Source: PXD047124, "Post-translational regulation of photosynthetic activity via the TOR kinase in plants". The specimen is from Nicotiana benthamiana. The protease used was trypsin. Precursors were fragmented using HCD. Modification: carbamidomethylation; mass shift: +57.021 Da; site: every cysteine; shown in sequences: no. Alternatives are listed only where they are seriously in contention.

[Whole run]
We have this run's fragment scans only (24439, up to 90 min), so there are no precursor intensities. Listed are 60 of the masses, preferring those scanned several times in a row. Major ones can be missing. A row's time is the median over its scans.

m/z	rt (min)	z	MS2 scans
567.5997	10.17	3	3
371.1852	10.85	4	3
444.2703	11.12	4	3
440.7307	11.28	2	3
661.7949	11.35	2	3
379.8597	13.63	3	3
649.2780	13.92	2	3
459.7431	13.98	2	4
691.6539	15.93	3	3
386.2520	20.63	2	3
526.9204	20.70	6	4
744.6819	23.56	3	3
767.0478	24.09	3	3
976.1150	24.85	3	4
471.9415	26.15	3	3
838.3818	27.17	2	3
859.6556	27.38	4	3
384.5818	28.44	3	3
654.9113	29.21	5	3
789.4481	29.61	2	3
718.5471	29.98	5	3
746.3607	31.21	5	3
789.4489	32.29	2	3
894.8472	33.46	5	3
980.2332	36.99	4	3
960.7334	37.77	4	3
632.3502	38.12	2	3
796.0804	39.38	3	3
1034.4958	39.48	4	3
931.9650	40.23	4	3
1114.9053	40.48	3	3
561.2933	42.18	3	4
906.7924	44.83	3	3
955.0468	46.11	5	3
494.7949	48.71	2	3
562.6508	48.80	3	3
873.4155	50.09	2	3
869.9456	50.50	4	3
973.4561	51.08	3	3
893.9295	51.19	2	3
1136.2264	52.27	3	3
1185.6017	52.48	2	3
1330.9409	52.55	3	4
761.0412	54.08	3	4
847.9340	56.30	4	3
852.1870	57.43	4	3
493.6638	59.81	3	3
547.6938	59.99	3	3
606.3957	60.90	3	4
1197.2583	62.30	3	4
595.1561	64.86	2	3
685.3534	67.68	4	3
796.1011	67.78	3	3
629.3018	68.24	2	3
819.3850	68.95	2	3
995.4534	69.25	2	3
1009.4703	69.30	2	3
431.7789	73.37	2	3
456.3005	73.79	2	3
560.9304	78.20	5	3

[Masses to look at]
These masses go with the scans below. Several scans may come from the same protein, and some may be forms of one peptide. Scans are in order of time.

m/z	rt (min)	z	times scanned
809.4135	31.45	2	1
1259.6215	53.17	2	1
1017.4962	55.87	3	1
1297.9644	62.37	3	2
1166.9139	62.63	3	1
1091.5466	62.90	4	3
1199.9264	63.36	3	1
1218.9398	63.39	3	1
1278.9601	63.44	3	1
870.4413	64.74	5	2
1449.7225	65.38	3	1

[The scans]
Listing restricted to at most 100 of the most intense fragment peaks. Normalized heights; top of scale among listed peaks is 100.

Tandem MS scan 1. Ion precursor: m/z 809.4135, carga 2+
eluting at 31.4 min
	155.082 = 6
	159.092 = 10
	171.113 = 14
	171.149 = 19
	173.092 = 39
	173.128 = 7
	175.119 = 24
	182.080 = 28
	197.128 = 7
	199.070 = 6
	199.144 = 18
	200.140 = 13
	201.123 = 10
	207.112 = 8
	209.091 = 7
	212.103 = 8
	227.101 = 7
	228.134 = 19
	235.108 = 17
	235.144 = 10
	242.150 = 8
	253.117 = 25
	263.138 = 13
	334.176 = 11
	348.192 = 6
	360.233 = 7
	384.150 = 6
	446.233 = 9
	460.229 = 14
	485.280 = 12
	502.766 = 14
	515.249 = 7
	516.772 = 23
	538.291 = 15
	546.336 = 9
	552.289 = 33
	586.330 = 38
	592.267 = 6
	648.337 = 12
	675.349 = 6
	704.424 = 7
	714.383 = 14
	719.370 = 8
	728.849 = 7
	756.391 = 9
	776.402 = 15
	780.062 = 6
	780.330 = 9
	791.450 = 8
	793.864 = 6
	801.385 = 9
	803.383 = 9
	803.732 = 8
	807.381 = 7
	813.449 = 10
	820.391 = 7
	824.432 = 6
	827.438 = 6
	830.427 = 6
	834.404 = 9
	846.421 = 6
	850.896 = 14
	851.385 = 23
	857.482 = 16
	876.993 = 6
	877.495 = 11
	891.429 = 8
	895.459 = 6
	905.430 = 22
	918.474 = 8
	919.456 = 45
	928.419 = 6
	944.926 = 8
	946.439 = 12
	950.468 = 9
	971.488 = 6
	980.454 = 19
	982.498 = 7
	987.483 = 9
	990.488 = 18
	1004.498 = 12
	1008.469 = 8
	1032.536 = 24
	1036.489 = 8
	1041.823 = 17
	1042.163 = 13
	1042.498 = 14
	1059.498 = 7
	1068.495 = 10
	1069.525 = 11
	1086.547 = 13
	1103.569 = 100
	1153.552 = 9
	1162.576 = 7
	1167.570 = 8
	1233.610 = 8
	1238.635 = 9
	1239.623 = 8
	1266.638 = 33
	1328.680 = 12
Peak annotations: y1 +Y 182.080, y2 +A 253.117, y4 +YV 515.249, y8 990.488, y10 +KD 1233.610, b2 +VV 199.144, b7 756.391, b8 +Y 919.456, b8²⁺ 460.229, b9 +I 1032.536, b9²⁺ 516.772, b10 +A 1103.569, b10²⁺ 552.289, b11 +Y 1266.638, y2-H2O 235.108, y3-H2O 334.176, b10-NH3 1086.547, a2 171.149, a11 1238.635, internal YIA 348.192
Proposed sequence: VVGEKDQYIAYVAY
P(correct): 99%
From: Ribulose bisphosphate carboxylase large chain (rbcL, Q3C1J4, Nicotiana sylvestris)

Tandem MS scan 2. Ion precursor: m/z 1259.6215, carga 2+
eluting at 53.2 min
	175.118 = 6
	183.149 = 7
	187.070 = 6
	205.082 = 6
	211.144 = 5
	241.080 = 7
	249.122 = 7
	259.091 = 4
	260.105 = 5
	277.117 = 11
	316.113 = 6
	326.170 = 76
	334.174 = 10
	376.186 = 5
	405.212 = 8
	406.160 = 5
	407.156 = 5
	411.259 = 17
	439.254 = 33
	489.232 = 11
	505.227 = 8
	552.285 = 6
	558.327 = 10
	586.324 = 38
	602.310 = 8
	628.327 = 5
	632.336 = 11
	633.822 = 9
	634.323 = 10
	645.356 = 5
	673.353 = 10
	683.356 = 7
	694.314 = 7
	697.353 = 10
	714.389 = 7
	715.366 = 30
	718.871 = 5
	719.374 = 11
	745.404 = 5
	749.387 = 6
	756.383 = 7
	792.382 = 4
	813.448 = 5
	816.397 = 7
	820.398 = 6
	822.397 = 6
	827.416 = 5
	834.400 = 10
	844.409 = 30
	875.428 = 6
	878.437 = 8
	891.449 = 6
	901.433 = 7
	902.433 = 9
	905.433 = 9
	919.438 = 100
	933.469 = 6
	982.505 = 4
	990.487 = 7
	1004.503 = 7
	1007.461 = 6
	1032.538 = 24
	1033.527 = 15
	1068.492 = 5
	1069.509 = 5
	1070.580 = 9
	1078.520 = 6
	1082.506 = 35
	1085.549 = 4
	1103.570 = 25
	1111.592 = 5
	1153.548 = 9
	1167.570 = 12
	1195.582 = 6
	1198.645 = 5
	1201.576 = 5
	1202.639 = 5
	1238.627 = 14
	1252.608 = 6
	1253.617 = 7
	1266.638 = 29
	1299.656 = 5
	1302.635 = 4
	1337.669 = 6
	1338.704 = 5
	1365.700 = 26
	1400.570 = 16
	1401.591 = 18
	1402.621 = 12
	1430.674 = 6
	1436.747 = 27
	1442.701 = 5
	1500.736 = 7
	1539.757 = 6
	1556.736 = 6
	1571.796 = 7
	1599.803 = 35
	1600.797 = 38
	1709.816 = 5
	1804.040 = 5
Compared with scan 1, the neutral mass is about 900.42 Da heavier. Recurring here: that scan's b7, b8, b9, b10 and b11. Moved by the same mass: scan 1's y1 to 1082.506 (y9 here), y2 to 1153.548 (y10 here).
Peak annotations: y2 +EG 205.082, y7 822.397, y9 +YP 1082.506, y10 +A 1153.548, y11 +V 1252.608, b6 628.327, b7 +Q 756.383, b8 +Y 919.438, b9 +I 1032.538, b10 +A 1103.570, b11 +Y 1266.638, b11²⁺ 633.822, b12 +V 1365.700, b12²⁺ 683.356, b13 +A 1436.747, b13²⁺ 718.871, b14 +Y 1599.803, y2-H2O 187.070, y3-H2O 316.113, y21-NH3²⁺ 1201.576, b8-H2O 901.433, b8-NH3 902.433, b10-H2O 1085.549, internal PLD 326.170, internal AYV 334.174, internal DLF 376.186, internal QYI 405.212, internal FEE 406.160, internal DQY 407.156, internal PLDL 439.254, internal YPLD 489.232, internal DLFE 505.227, internal PLDLF 586.324, internal PLDLFE 715.366, b11²⁺ iso1 634.323, y11 iso1 1253.617, b14 iso1 1600.797
Proposed sequence: VVGEKDQYIAYVAYPLDLFEEG
P(correct): 99%
From: Ribulose bisphosphate carboxylase large chain (rbcL, Q3C1J4, Nicotiana sylvestris)

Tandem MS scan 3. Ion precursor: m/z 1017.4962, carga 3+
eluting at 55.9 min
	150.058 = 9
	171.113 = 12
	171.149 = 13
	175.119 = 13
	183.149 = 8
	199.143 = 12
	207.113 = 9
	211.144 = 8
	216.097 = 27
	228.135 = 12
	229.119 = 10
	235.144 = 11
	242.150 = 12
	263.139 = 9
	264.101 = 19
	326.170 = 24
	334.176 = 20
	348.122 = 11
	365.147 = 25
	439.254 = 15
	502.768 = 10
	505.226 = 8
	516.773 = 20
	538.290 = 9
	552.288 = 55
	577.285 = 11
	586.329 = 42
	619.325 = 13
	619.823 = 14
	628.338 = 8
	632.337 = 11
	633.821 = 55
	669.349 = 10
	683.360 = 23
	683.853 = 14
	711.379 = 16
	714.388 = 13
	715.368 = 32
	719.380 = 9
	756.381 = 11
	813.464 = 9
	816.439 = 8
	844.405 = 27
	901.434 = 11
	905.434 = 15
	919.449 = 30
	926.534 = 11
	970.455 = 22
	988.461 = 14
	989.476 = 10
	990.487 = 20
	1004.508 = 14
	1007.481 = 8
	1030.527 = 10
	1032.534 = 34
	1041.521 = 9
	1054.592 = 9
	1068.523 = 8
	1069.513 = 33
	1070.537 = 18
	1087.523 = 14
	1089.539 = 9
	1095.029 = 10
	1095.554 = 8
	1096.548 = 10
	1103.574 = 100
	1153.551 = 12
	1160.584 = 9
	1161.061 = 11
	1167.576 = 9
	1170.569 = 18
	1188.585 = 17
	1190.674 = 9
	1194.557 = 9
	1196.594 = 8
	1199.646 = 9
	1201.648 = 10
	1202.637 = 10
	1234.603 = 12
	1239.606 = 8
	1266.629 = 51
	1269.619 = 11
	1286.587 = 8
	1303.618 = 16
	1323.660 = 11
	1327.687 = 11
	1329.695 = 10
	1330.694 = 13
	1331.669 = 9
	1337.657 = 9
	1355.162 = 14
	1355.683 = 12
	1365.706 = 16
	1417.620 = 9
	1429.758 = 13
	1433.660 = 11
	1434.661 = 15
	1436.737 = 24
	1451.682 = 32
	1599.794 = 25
Relative to scan 2, this peptide measures about 532.24 Da heavier. The peaks in common include that scan's b9, b10, b11, b11²⁺, b12, b12²⁺, b13 and b14.
Peak annotations: y1 +M 150.058, y2 +N 264.101, y3 +T 365.147, y13 1451.682, b2 +VV 199.143, b6 628.338, b7 +Q 756.381, b8 +Y 919.449, b9 +I 1032.534, b9²⁺ 516.773, b10 +A 1103.574, b10²⁺ 552.288, b11 +Y 1266.629, b11²⁺ 633.821, b12 +V 1365.706, b12²⁺ 683.360, b13 +A 1436.737, b14 +Y 1599.794, y3-NH3 348.122, y13-H2O 1433.660, y13-NH3 1434.661, b8-H2O 901.434, a2 171.149, internal PLD 326.170, internal AYV 334.176, internal PLDL 439.254, internal DLFE 505.226, internal PLDLFE 715.368
Proposed sequence: VVGEKDQYIAYVAYPLDLFEEGSVTNM
P(correct): 99%
From: Ribulose bisphosphate carboxylase large chain (rbcL, Q3C1J4, Nicotiana sylvestris)

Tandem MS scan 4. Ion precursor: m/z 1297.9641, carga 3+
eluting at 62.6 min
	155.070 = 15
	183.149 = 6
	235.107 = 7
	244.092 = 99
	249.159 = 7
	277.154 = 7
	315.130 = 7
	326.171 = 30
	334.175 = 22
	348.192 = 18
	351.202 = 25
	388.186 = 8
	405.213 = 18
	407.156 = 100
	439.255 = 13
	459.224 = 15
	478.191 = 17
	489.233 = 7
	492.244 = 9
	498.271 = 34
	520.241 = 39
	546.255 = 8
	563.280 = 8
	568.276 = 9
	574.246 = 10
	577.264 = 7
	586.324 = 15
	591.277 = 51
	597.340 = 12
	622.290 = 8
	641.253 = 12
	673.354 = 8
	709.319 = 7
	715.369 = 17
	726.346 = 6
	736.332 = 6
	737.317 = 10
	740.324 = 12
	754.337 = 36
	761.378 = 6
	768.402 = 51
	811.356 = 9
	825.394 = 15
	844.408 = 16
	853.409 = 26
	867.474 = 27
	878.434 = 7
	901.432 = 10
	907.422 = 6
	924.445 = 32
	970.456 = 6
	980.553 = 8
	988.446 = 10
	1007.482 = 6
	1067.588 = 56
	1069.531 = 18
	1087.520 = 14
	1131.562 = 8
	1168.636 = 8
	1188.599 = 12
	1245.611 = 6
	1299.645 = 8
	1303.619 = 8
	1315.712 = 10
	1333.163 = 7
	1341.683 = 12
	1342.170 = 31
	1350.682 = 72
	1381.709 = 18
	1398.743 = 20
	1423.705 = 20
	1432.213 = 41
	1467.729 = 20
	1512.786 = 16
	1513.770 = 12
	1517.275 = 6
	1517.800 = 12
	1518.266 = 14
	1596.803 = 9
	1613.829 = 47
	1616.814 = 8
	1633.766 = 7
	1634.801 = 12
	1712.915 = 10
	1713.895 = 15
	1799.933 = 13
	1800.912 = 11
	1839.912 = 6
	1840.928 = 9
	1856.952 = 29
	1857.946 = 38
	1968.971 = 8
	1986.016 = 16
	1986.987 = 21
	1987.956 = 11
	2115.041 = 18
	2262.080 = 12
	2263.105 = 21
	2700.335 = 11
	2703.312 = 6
Peak annotations: none
Proposed sequence: unassigned

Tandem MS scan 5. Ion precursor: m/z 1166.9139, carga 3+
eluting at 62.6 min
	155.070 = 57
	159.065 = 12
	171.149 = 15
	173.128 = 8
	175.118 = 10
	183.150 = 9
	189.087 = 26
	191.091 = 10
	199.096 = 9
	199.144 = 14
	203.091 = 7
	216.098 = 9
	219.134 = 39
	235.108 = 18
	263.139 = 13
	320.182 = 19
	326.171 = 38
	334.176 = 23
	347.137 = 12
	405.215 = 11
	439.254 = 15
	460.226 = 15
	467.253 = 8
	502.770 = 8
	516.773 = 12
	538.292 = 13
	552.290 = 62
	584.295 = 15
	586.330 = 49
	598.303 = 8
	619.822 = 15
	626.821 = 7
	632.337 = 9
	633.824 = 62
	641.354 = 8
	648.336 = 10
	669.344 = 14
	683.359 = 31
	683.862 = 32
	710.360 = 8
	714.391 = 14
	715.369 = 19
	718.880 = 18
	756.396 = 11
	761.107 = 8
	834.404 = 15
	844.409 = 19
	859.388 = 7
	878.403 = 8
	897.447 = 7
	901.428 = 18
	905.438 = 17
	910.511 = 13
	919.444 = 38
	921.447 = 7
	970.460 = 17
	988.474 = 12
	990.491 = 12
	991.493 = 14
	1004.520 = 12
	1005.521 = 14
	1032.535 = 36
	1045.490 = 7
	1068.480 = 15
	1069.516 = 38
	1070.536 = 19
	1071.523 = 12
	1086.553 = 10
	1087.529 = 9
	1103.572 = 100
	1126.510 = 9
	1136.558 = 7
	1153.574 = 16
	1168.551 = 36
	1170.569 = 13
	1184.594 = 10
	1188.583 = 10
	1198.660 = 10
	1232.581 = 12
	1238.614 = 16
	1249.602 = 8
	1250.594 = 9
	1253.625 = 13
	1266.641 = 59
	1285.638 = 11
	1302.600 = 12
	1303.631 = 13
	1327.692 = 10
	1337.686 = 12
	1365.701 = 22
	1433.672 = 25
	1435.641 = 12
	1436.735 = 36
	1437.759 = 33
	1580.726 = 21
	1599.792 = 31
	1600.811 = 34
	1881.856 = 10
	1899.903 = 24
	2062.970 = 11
Relative to scan 3, this peptide measures about 448.25 Da heavier. Shared peaks include that scan's b10, b10²⁺, b11, b11²⁺, b12, b12²⁺, b13 and b14. Moved by the same mass: that scan's y13 to 1899.903 (y17 here).
Peak annotations: y2 +SI 219.134, y3 +T 320.182, y4 +F 467.253, y17 1899.903, y18 +Y 2062.970, b2 +VV 199.144, b7 756.396, b8 +Y 919.444, b8²⁺ 460.226, b9 +I 1032.535, b9²⁺ 516.773, b10 +A 1103.572, b10²⁺ 552.290, b11 +Y 1266.641, b11²⁺ 633.824, b12 +V 1365.701, b12²⁺ 683.359, b13 +A 1436.735, b13²⁺ 718.880, b14 +Y 1599.792, b22²⁺ 1250.594, b8-H2O 901.428, b10-NH3 1086.553, b11-NH3 1249.602, b13-NH3²⁺ 710.360, b23-NH3²⁺ 1285.638, a2 171.149, internal PLD 326.171, internal AYV 334.176, internal TNM 347.137, internal QYI 405.215, internal PLDL 439.254, internal PLDLFE 715.369, b12²⁺ iso1 683.862
Proposed sequence: VVGEKDQYIAYVAYPLDLFEEGSVTNMFTSI
P(correct): 90%
From: Ribulose bisphosphate carboxylase large chain (rbcL, Q3C1J4, Nicotiana sylvestris)

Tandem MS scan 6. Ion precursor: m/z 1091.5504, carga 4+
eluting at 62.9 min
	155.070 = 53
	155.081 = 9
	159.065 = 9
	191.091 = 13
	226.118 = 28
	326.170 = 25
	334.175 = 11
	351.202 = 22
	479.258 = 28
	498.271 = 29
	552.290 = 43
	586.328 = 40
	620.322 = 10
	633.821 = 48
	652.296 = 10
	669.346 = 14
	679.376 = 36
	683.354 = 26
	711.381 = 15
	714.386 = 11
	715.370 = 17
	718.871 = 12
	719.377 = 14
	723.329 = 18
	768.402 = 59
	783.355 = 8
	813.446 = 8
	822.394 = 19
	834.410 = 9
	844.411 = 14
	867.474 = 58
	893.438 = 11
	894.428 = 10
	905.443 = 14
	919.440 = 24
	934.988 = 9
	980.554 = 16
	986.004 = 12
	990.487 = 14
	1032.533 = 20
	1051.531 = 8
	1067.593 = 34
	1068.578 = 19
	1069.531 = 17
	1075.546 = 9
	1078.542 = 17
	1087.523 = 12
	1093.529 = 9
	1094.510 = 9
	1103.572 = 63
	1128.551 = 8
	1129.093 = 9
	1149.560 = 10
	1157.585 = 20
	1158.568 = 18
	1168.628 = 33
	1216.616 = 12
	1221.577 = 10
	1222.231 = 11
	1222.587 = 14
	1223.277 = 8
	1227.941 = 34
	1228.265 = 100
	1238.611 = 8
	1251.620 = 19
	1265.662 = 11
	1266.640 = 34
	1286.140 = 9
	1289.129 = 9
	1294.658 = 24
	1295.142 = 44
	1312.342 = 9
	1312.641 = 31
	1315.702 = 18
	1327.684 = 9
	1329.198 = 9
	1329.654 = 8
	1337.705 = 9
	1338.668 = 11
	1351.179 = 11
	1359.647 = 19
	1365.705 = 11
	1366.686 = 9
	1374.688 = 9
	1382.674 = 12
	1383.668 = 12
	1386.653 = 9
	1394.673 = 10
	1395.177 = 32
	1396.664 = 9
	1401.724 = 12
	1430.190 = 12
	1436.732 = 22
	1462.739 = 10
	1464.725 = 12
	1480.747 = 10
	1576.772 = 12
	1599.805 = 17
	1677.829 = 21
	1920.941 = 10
Relative to scan 5, this peptide measures about 864.45 Da heavier. Shared peaks include scan 5's b10²⁺, b11, b11²⁺, b12, b12²⁺, b13, b13²⁺ and b14.
Peak annotations: y3 +GFK 351.202, y4 +F 498.271, y6 +NV 711.381, y7 +G 768.402, y8 +V 867.474, y9 +I 980.554, y10 +S 1067.593, y11 +T 1168.628, y12 +F 1315.702, y13 +M(ox) 1462.739, y14 +N 1576.772, y15 +T 1677.829, y18 +GSV 1920.941, y25²⁺ 1382.674, b8 919.440, b9 +I 1032.533, b10 +A 1103.572, b10²⁺ 552.290, b11 +Y 1266.640, b11²⁺ 633.821, b12 +V 1365.705, b12²⁺ 683.354, b13 +A 1436.732, b13²⁺ 718.871, b14 +Y 1599.805, b20²⁺ 1157.585, y3-NH3 334.175, a12 1337.705, p-CH4SO⁴⁺ 1075.546, internal PLD 326.170, internal PLDLFE 715.370, b13²⁺ iso1 719.377
Proposed sequence: VVGEKDQYIAYVAYPLDLFEEGSVTNM(ox)FTSIVGNVFGFK
P(correct): 90%
From: Ribulose bisphosphate carboxylase large chain (rbcL, Q3C1J4, Nicotiana sylvestris)

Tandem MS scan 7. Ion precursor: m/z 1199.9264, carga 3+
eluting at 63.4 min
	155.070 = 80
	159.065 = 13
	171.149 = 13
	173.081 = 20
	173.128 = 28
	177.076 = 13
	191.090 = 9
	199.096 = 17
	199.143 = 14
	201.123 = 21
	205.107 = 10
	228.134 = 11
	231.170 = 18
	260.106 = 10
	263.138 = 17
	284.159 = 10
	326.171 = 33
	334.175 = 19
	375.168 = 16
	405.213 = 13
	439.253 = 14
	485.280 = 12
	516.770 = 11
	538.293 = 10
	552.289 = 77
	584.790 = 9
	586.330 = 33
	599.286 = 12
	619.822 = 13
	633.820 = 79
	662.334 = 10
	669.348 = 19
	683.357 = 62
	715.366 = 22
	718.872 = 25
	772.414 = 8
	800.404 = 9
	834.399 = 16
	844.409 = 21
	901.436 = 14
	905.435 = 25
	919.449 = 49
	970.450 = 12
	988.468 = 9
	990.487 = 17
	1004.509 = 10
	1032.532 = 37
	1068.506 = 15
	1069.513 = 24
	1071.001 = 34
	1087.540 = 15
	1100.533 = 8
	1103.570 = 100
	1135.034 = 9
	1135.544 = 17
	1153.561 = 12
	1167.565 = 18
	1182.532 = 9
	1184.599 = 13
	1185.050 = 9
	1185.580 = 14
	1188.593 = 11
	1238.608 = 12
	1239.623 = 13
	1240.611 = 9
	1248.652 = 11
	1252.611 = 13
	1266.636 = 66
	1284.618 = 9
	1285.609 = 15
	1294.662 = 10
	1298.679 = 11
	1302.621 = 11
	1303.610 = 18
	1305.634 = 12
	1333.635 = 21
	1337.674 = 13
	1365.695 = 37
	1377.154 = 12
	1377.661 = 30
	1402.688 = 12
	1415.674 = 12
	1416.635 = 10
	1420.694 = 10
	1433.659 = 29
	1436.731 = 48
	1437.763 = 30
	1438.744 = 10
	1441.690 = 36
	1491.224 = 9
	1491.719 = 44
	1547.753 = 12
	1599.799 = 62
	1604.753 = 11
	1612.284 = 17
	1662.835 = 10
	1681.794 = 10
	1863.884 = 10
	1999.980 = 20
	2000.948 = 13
Compared with scan 5, the neutral mass is about 99.04 Da heavier. Shared peaks include that scan's b10²⁺, b11, b11²⁺, b12, b12²⁺, b13, b13²⁺ and b14.
Peak annotations: y2 +IV 231.170, y12 1284.618, b2 +VV 199.143, b8 919.449, b9 +I 1032.532, b9²⁺ 516.770, b10 +A 1103.570, b10²⁺ 552.289, b11 +Y 1266.636, b11²⁺ 633.820, b12 +V 1365.695, b12²⁺ 683.357, b13 +A 1436.731, b13²⁺ 718.872, b14 +Y 1599.799, b14²⁺ 800.404, b8-H2O 901.436, b23-NH3²⁺ 1285.609, a2 171.149, internal PLD 326.171, internal AYV 334.175, internal QYI 405.213, internal PLDL 439.253, internal PLDLFE 715.366
Proposed sequence: VVGEKDQYIAYVAYPLDLFEEGSVTNMFTSIV
P(correct): 90%
From: Ribulose bisphosphate carboxylase large chain (rbcL, Q3C1J4, Nicotiana sylvestris)

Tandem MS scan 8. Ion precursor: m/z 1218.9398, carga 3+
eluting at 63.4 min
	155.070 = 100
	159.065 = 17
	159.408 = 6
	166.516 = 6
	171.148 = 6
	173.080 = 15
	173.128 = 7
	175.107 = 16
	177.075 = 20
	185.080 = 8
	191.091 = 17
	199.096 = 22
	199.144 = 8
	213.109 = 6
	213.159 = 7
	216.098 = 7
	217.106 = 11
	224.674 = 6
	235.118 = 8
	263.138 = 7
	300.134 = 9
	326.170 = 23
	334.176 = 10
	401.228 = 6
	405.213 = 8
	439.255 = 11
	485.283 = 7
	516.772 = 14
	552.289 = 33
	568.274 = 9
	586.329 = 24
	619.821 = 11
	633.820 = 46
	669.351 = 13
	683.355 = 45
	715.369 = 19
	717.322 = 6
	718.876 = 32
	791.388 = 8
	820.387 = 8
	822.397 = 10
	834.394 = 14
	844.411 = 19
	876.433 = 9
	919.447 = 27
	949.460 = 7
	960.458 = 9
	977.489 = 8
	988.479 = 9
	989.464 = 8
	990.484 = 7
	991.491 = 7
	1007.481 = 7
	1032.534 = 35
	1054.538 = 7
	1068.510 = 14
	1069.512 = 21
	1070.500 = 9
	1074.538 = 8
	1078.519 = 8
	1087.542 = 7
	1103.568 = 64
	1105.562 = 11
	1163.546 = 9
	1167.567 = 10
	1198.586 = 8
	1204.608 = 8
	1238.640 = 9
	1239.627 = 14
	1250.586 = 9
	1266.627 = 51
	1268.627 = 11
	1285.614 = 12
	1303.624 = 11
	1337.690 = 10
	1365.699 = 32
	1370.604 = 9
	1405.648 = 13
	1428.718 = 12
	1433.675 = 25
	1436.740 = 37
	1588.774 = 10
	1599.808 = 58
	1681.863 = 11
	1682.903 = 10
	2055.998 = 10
Relative to scan 7, this peptide measures about 57.04 Da heavier. Shared peaks include that scan's b10²⁺, b11, b11²⁺, b12, b12²⁺, b13, b13²⁺ and b14.
Peak annotations: y2 +VG 175.107, y19 2055.998, b2 +VV 199.144, b8 919.447, b9 +I 1032.534, b9²⁺ 516.772, b10 +A 1103.568, b10²⁺ 552.289, b11 +Y 1266.627, b11²⁺ 633.820, b12 +V 1365.699, b12²⁺ 683.355, b13 +A 1436.740, b13²⁺ 718.876, b14 +Y 1599.808, b14-H2O²⁺ 791.388, b23-NH3²⁺ 1285.614, a2 171.148, a11 1238.640, internal PLD 326.170, internal AYV 334.176, internal QYI 405.213, internal PLDL 439.255, internal PLDLFE 715.369
Proposed sequence: VVGEKDQYIAYVAYPLDLFEEGSVTNMFTSIVG
P(correct): 90%
From: Ribulose bisphosphate carboxylase large chain (rbcL, Q3C1J4, Nicotiana sylvestris)

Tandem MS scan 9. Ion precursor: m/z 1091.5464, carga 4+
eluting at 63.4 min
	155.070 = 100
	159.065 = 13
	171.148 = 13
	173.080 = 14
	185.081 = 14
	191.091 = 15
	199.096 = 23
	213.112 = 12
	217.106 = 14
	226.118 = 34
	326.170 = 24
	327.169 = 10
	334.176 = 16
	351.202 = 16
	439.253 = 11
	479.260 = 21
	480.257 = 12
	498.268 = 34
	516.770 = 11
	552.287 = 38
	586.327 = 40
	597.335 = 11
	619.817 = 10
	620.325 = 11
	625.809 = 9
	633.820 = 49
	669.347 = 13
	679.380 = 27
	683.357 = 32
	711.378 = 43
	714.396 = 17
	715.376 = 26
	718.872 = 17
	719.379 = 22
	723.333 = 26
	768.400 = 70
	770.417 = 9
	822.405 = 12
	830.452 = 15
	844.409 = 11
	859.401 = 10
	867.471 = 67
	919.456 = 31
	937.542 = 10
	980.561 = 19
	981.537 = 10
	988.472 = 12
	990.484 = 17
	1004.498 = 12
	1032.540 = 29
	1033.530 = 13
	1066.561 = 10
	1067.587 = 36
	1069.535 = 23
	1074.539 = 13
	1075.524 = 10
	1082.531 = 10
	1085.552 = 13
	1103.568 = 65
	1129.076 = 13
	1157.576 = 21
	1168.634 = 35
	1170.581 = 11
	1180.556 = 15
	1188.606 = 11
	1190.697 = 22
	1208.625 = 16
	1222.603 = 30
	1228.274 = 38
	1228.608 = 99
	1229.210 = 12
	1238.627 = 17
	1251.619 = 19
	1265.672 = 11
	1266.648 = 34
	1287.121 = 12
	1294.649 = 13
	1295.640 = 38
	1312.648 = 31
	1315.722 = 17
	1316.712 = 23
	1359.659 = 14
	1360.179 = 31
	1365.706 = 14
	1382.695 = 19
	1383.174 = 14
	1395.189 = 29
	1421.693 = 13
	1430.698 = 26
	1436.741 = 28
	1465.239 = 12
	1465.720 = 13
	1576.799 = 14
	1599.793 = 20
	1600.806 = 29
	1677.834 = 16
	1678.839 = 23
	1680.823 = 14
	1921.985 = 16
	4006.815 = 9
Same precursor as scan 6. Shared peaks include scan 6's y8, y9, y10, y11, y12, y14, y15 and y25²⁺.
Peak annotations: y3 +GFK 351.202, y4 +F 498.268, y5 +V 597.335, y6 +N 711.378, y7 +G 768.400, y8 +V 867.471, y9 +I 980.561, y10 +S 1067.587, y11 +T 1168.634, y12 +F 1315.722, y14 +NM(ox) 1576.799, y15 +T 1677.834, y25²⁺ 1382.695, b8 919.456, b9 +I 1032.540, b9²⁺ 516.770, b10 +A 1103.568, b10²⁺ 552.287, b11 +Y 1266.648, b11²⁺ 633.820, b12 +V 1365.706, b12²⁺ 683.357, b13 +A 1436.741, b13²⁺ 718.872, b14 +Y 1599.793, b20²⁺ 1157.576, y3-NH3 334.176, y4-H2O 480.257, b10-H2O 1085.552, b15-H2O 1678.839, a2 171.148, internal PLD 326.170, internal PLDL 439.253, b13²⁺ iso1 719.379, b14 iso1 1600.806
Proposed sequence: VVGEKDQYIAYVAYPLDLFEEGSVTNM(ox)FTSIVGNVFGFK
P(correct): 99%
From: Ribulose bisphosphate carboxylase large chain (rbcL, Q3C1J4, Nicotiana sylvestris)

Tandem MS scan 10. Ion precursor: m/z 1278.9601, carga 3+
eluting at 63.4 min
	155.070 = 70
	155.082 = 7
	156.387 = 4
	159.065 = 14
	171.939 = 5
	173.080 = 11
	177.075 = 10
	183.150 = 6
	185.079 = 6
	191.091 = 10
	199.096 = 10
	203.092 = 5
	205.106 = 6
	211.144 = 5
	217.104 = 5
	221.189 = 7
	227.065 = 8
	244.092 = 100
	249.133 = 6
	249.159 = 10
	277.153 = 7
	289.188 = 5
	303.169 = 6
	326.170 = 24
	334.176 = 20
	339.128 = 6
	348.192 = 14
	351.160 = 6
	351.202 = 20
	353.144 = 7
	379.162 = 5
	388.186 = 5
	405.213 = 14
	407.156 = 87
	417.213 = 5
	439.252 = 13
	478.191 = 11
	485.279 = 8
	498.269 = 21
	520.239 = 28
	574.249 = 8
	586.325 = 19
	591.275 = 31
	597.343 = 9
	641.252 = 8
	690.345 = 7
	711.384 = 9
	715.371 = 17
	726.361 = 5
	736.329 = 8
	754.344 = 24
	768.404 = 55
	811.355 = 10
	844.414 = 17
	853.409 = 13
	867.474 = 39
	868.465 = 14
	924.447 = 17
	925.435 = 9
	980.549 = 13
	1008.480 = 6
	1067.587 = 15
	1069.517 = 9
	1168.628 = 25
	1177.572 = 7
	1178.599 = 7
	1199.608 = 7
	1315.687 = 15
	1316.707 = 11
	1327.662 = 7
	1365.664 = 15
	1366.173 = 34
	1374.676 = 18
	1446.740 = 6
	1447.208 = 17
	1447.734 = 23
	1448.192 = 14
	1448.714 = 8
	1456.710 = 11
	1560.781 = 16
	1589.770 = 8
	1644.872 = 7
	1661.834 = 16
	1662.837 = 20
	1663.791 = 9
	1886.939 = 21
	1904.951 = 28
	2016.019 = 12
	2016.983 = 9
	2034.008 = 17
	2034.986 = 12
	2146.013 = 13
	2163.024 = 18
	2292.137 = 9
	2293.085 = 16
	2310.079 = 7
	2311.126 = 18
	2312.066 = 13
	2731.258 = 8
Compared with scan 9, this peptide measures about 528.30 Da lighter. Recurring here: scan 9's y4, y5, y6, y7, y8, y9, y10 and y11.
Peak annotations: y3 +GFK 351.202, y4 +F 498.269, y5 +V 597.343, y6 +N 711.384, y7 +G 768.404, y8 +V 867.474, y9 +I 980.549, y10 +S 1067.587, y11 +T 1168.628, y12 +F 1315.687, y13 +M 1446.740, y14 +N 1560.781, y15 +T 1661.834, y18 +GSV 1904.951, y19 +E 2034.008, y20 +E 2163.024, y21 +F 2310.079, y25²⁺ 1374.676, b2 +DQ 244.092, b3 +Y 407.156, b4 +I 520.239, b5 +A 591.275, b6 +Y 754.344, b7 +V 853.409, b8 +A 924.447, y2-NH3 277.153, y3-NH3 334.176, y13-NH3²⁺ 715.371, y18-H2O 1886.939, y19-H2O 2016.019, y19-NH3 2016.983, y19-H2O²⁺ 1008.480, y20-NH3 2146.013, y21-H2O 2292.137, y21-NH3 2293.085, y25-H2O²⁺ 1365.664, y25-NH3²⁺ 1366.173, y26-H2O²⁺ 1447.208, b2-NH3 227.065, b5-NH3 574.249, b6-H2O 736.329, a3 379.162, internal PL-CO 183.150, internal PL 211.144, internal PLD 326.170, internal YIA 348.192, internal QYI 405.213, internal PLDL 439.252, internal PLDLF 586.325, y15 iso1 1662.837
Proposed sequence: DQYIAYVAYPLDLFEEGSVTNMFTSIVGNVFGFK
P(correct): 99%
From: Ribulose bisphosphate carboxylase large chain (rbcL, Q3C1J4, Nicotiana sylvestris)

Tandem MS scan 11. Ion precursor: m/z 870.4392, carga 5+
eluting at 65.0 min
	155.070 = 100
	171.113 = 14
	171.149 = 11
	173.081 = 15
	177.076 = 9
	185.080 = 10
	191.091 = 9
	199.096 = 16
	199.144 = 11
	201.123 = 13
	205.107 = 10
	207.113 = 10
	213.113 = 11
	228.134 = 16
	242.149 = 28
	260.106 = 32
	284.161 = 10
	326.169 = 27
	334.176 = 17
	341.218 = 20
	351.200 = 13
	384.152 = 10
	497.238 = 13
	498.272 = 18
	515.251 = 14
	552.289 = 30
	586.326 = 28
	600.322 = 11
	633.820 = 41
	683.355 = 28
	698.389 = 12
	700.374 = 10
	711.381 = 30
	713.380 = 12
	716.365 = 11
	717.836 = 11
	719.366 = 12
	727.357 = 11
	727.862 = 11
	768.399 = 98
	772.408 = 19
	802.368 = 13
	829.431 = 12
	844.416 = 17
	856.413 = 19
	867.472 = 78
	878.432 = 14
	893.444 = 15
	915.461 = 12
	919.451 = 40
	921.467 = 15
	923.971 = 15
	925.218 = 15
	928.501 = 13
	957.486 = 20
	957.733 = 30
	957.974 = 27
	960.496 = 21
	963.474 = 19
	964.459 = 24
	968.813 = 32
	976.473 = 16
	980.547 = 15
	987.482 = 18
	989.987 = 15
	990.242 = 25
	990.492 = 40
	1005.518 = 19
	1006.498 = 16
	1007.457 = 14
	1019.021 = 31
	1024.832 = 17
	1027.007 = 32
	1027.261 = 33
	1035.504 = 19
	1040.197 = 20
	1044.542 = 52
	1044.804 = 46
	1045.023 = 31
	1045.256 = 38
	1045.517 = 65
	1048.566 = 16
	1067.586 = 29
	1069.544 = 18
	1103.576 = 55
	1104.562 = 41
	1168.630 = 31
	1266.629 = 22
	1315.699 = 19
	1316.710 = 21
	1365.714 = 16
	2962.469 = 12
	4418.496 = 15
Peak annotations: y3 +GFK 351.200, y4 +F 498.272, y6 +NV 711.381, y7 +G 768.399, y8 +V 867.472, y9 +I 980.547, y10 +S 1067.586, y11 +T 1168.630, y12 +F 1315.699, b2 +VV 199.144, b8 919.451, b10 +IA 1103.576, b10²⁺ 552.289, b11 +Y 1266.629, b11²⁺ 633.820, b12 +V 1365.714, b12²⁺ 683.355, y3-NH3 334.176, y17-H2O²⁺ 915.461, a2 171.149, internal PLD 326.169, internal YVAY 497.238, internal PLDLF 586.326, y12 iso1 1316.710
Proposed sequence: VVGEKDQYIAYVAYPLDLFEEGSVTNMFTSIVGNVFGFK selected as M+1
P(correct): 85%
Other candidates: another sequence or form, 15%
From: Ribulose bisphosphate carboxylase large chain (rbcL, Q3C1J4, Nicotiana sylvestris)

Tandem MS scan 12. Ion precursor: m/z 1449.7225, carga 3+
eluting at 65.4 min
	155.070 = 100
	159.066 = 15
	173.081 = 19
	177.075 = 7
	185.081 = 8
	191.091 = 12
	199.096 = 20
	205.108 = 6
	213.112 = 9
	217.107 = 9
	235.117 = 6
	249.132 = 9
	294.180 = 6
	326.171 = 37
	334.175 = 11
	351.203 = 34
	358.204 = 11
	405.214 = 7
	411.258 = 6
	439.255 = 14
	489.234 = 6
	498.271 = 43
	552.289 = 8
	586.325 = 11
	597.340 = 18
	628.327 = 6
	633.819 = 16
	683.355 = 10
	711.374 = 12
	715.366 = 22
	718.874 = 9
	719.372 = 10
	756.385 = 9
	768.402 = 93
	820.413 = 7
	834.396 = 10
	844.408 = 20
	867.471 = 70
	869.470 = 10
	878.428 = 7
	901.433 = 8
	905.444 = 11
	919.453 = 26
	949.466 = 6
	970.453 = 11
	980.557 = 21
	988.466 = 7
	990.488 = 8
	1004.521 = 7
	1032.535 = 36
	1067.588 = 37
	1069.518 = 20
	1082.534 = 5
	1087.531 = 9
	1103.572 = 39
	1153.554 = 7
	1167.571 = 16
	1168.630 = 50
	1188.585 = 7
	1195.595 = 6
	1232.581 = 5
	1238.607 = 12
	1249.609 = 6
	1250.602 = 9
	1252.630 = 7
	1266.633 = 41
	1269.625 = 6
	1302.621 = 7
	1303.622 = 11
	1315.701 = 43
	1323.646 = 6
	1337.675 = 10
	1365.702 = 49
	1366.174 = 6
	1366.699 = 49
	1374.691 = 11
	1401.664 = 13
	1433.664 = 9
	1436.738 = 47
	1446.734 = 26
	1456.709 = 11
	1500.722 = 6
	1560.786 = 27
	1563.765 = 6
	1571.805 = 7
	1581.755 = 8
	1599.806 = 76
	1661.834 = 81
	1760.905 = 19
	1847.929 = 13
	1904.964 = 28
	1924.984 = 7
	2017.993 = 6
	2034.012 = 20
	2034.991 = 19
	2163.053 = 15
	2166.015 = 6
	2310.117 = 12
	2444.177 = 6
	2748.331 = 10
Compared with scan 9, the neutral mass is about 16.01 Da lighter. The peaks in common include scan 9's y5, y6, y7, y8, y9, y10, y11 and y12. Moved by the same mass, divided by the ion's charge: that scan's y14 to 1560.786, y15 to 1661.834, y25²⁺ to 1374.691.
Peak annotations: y2 +FK 294.180, y3 +G 351.203, y4 +F 498.271, y5 +V 597.340, y6 +N 711.374, y7 +G 768.402, y8 +V 867.471, y9 +I 980.557, y10 +S 1067.588, y11 +T 1168.630, y12 +F 1315.701, y13 +M 1446.734, y14 +N 1560.786, y15 +T 1661.834, y16 +V 1760.905, y17 +S 1847.929, y18 +G 1904.964, y19 +E 2034.012, y20 +E 2163.053, y21 +F 2310.117, y23²⁺ +DL 1269.625, y25 +PL 2748.331, y25²⁺ 1374.691, b6 628.327, b7 +Q 756.385, b8 +Y 919.453, b9 +I 1032.535, b10 +A 1103.572, b10²⁺ 552.289, b11 +Y 1266.633, b11²⁺ 633.819, b12 +V 1365.702, b12²⁺ 683.355, b13 +A 1436.738, b13²⁺ 718.874, b14 +Y 1599.806, b17 +PLD 1924.984, b22²⁺ 1250.602, y3-NH3 334.175, y13-NH3²⁺ 715.366, y25-NH3²⁺ 1366.174, b8-H2O 901.433, b11-NH3 1249.609, b28-NH3²⁺ 1581.755, a14 1571.805, internal PLD 326.171, internal QYI 405.214, internal PLDL 439.255, internal YPLD 489.234, internal PLDLF 586.325, b13²⁺ iso1 719.372, b12 iso1 1366.699
Proposed sequence: VVGEKDQYIAYVAYPLDLFEEGSVTNMFTSIVGNVFGFK
P(correct): 99%
From: Ribulose bisphosphate carboxylase large chain (rbcL, Q3C1J4, Nicotiana sylvestris)

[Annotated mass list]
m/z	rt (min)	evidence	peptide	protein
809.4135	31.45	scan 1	VVGEKDQYIAYVAY	rbcL
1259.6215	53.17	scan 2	VVGEKDQYIAYVAYPLDLFEEG	rbcL
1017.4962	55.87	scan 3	VVGEKDQYIAYVAYPLDLFEEGSVTNM	rbcL
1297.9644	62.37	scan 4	unassigned	-
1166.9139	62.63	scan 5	VVGEKDQYIAYVAYPLDLFEEGSVTNMFTSI	rbcL
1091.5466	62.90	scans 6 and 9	VVGEKDQYIAYVAYPLDLFEEGSVTNM(ox)FTSIVGNVFGFK	rbcL
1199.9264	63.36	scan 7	VVGEKDQYIAYVAYPLDLFEEGSVTNMFTSIV	rbcL
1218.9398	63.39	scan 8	VVGEKDQYIAYVAYPLDLFEEGSVTNMFTSIVG	rbcL
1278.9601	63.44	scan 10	DQYIAYVAYPLDLFEEGSVTNMFTSIVGNVFGFK	rbcL
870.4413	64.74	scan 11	VVGEKDQYIAYVAYPLDLFEEGSVTNMFTSIVGNVFGFK selected as M+1	rbcL
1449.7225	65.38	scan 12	VVGEKDQYIAYVAYPLDLFEEGSVTNMFTSIVGNVFGFK	rbcL

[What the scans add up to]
- Scans 1, 2, 3, 5, 6, 7, 8, 9, 10, 11 and 12: 8 peptides of Ribulose bisphosphate carboxylase large chain (rbcL, Q3C1J4, Nicotiana sylvestris). These scans cover residues 90-128 of its 477 residues.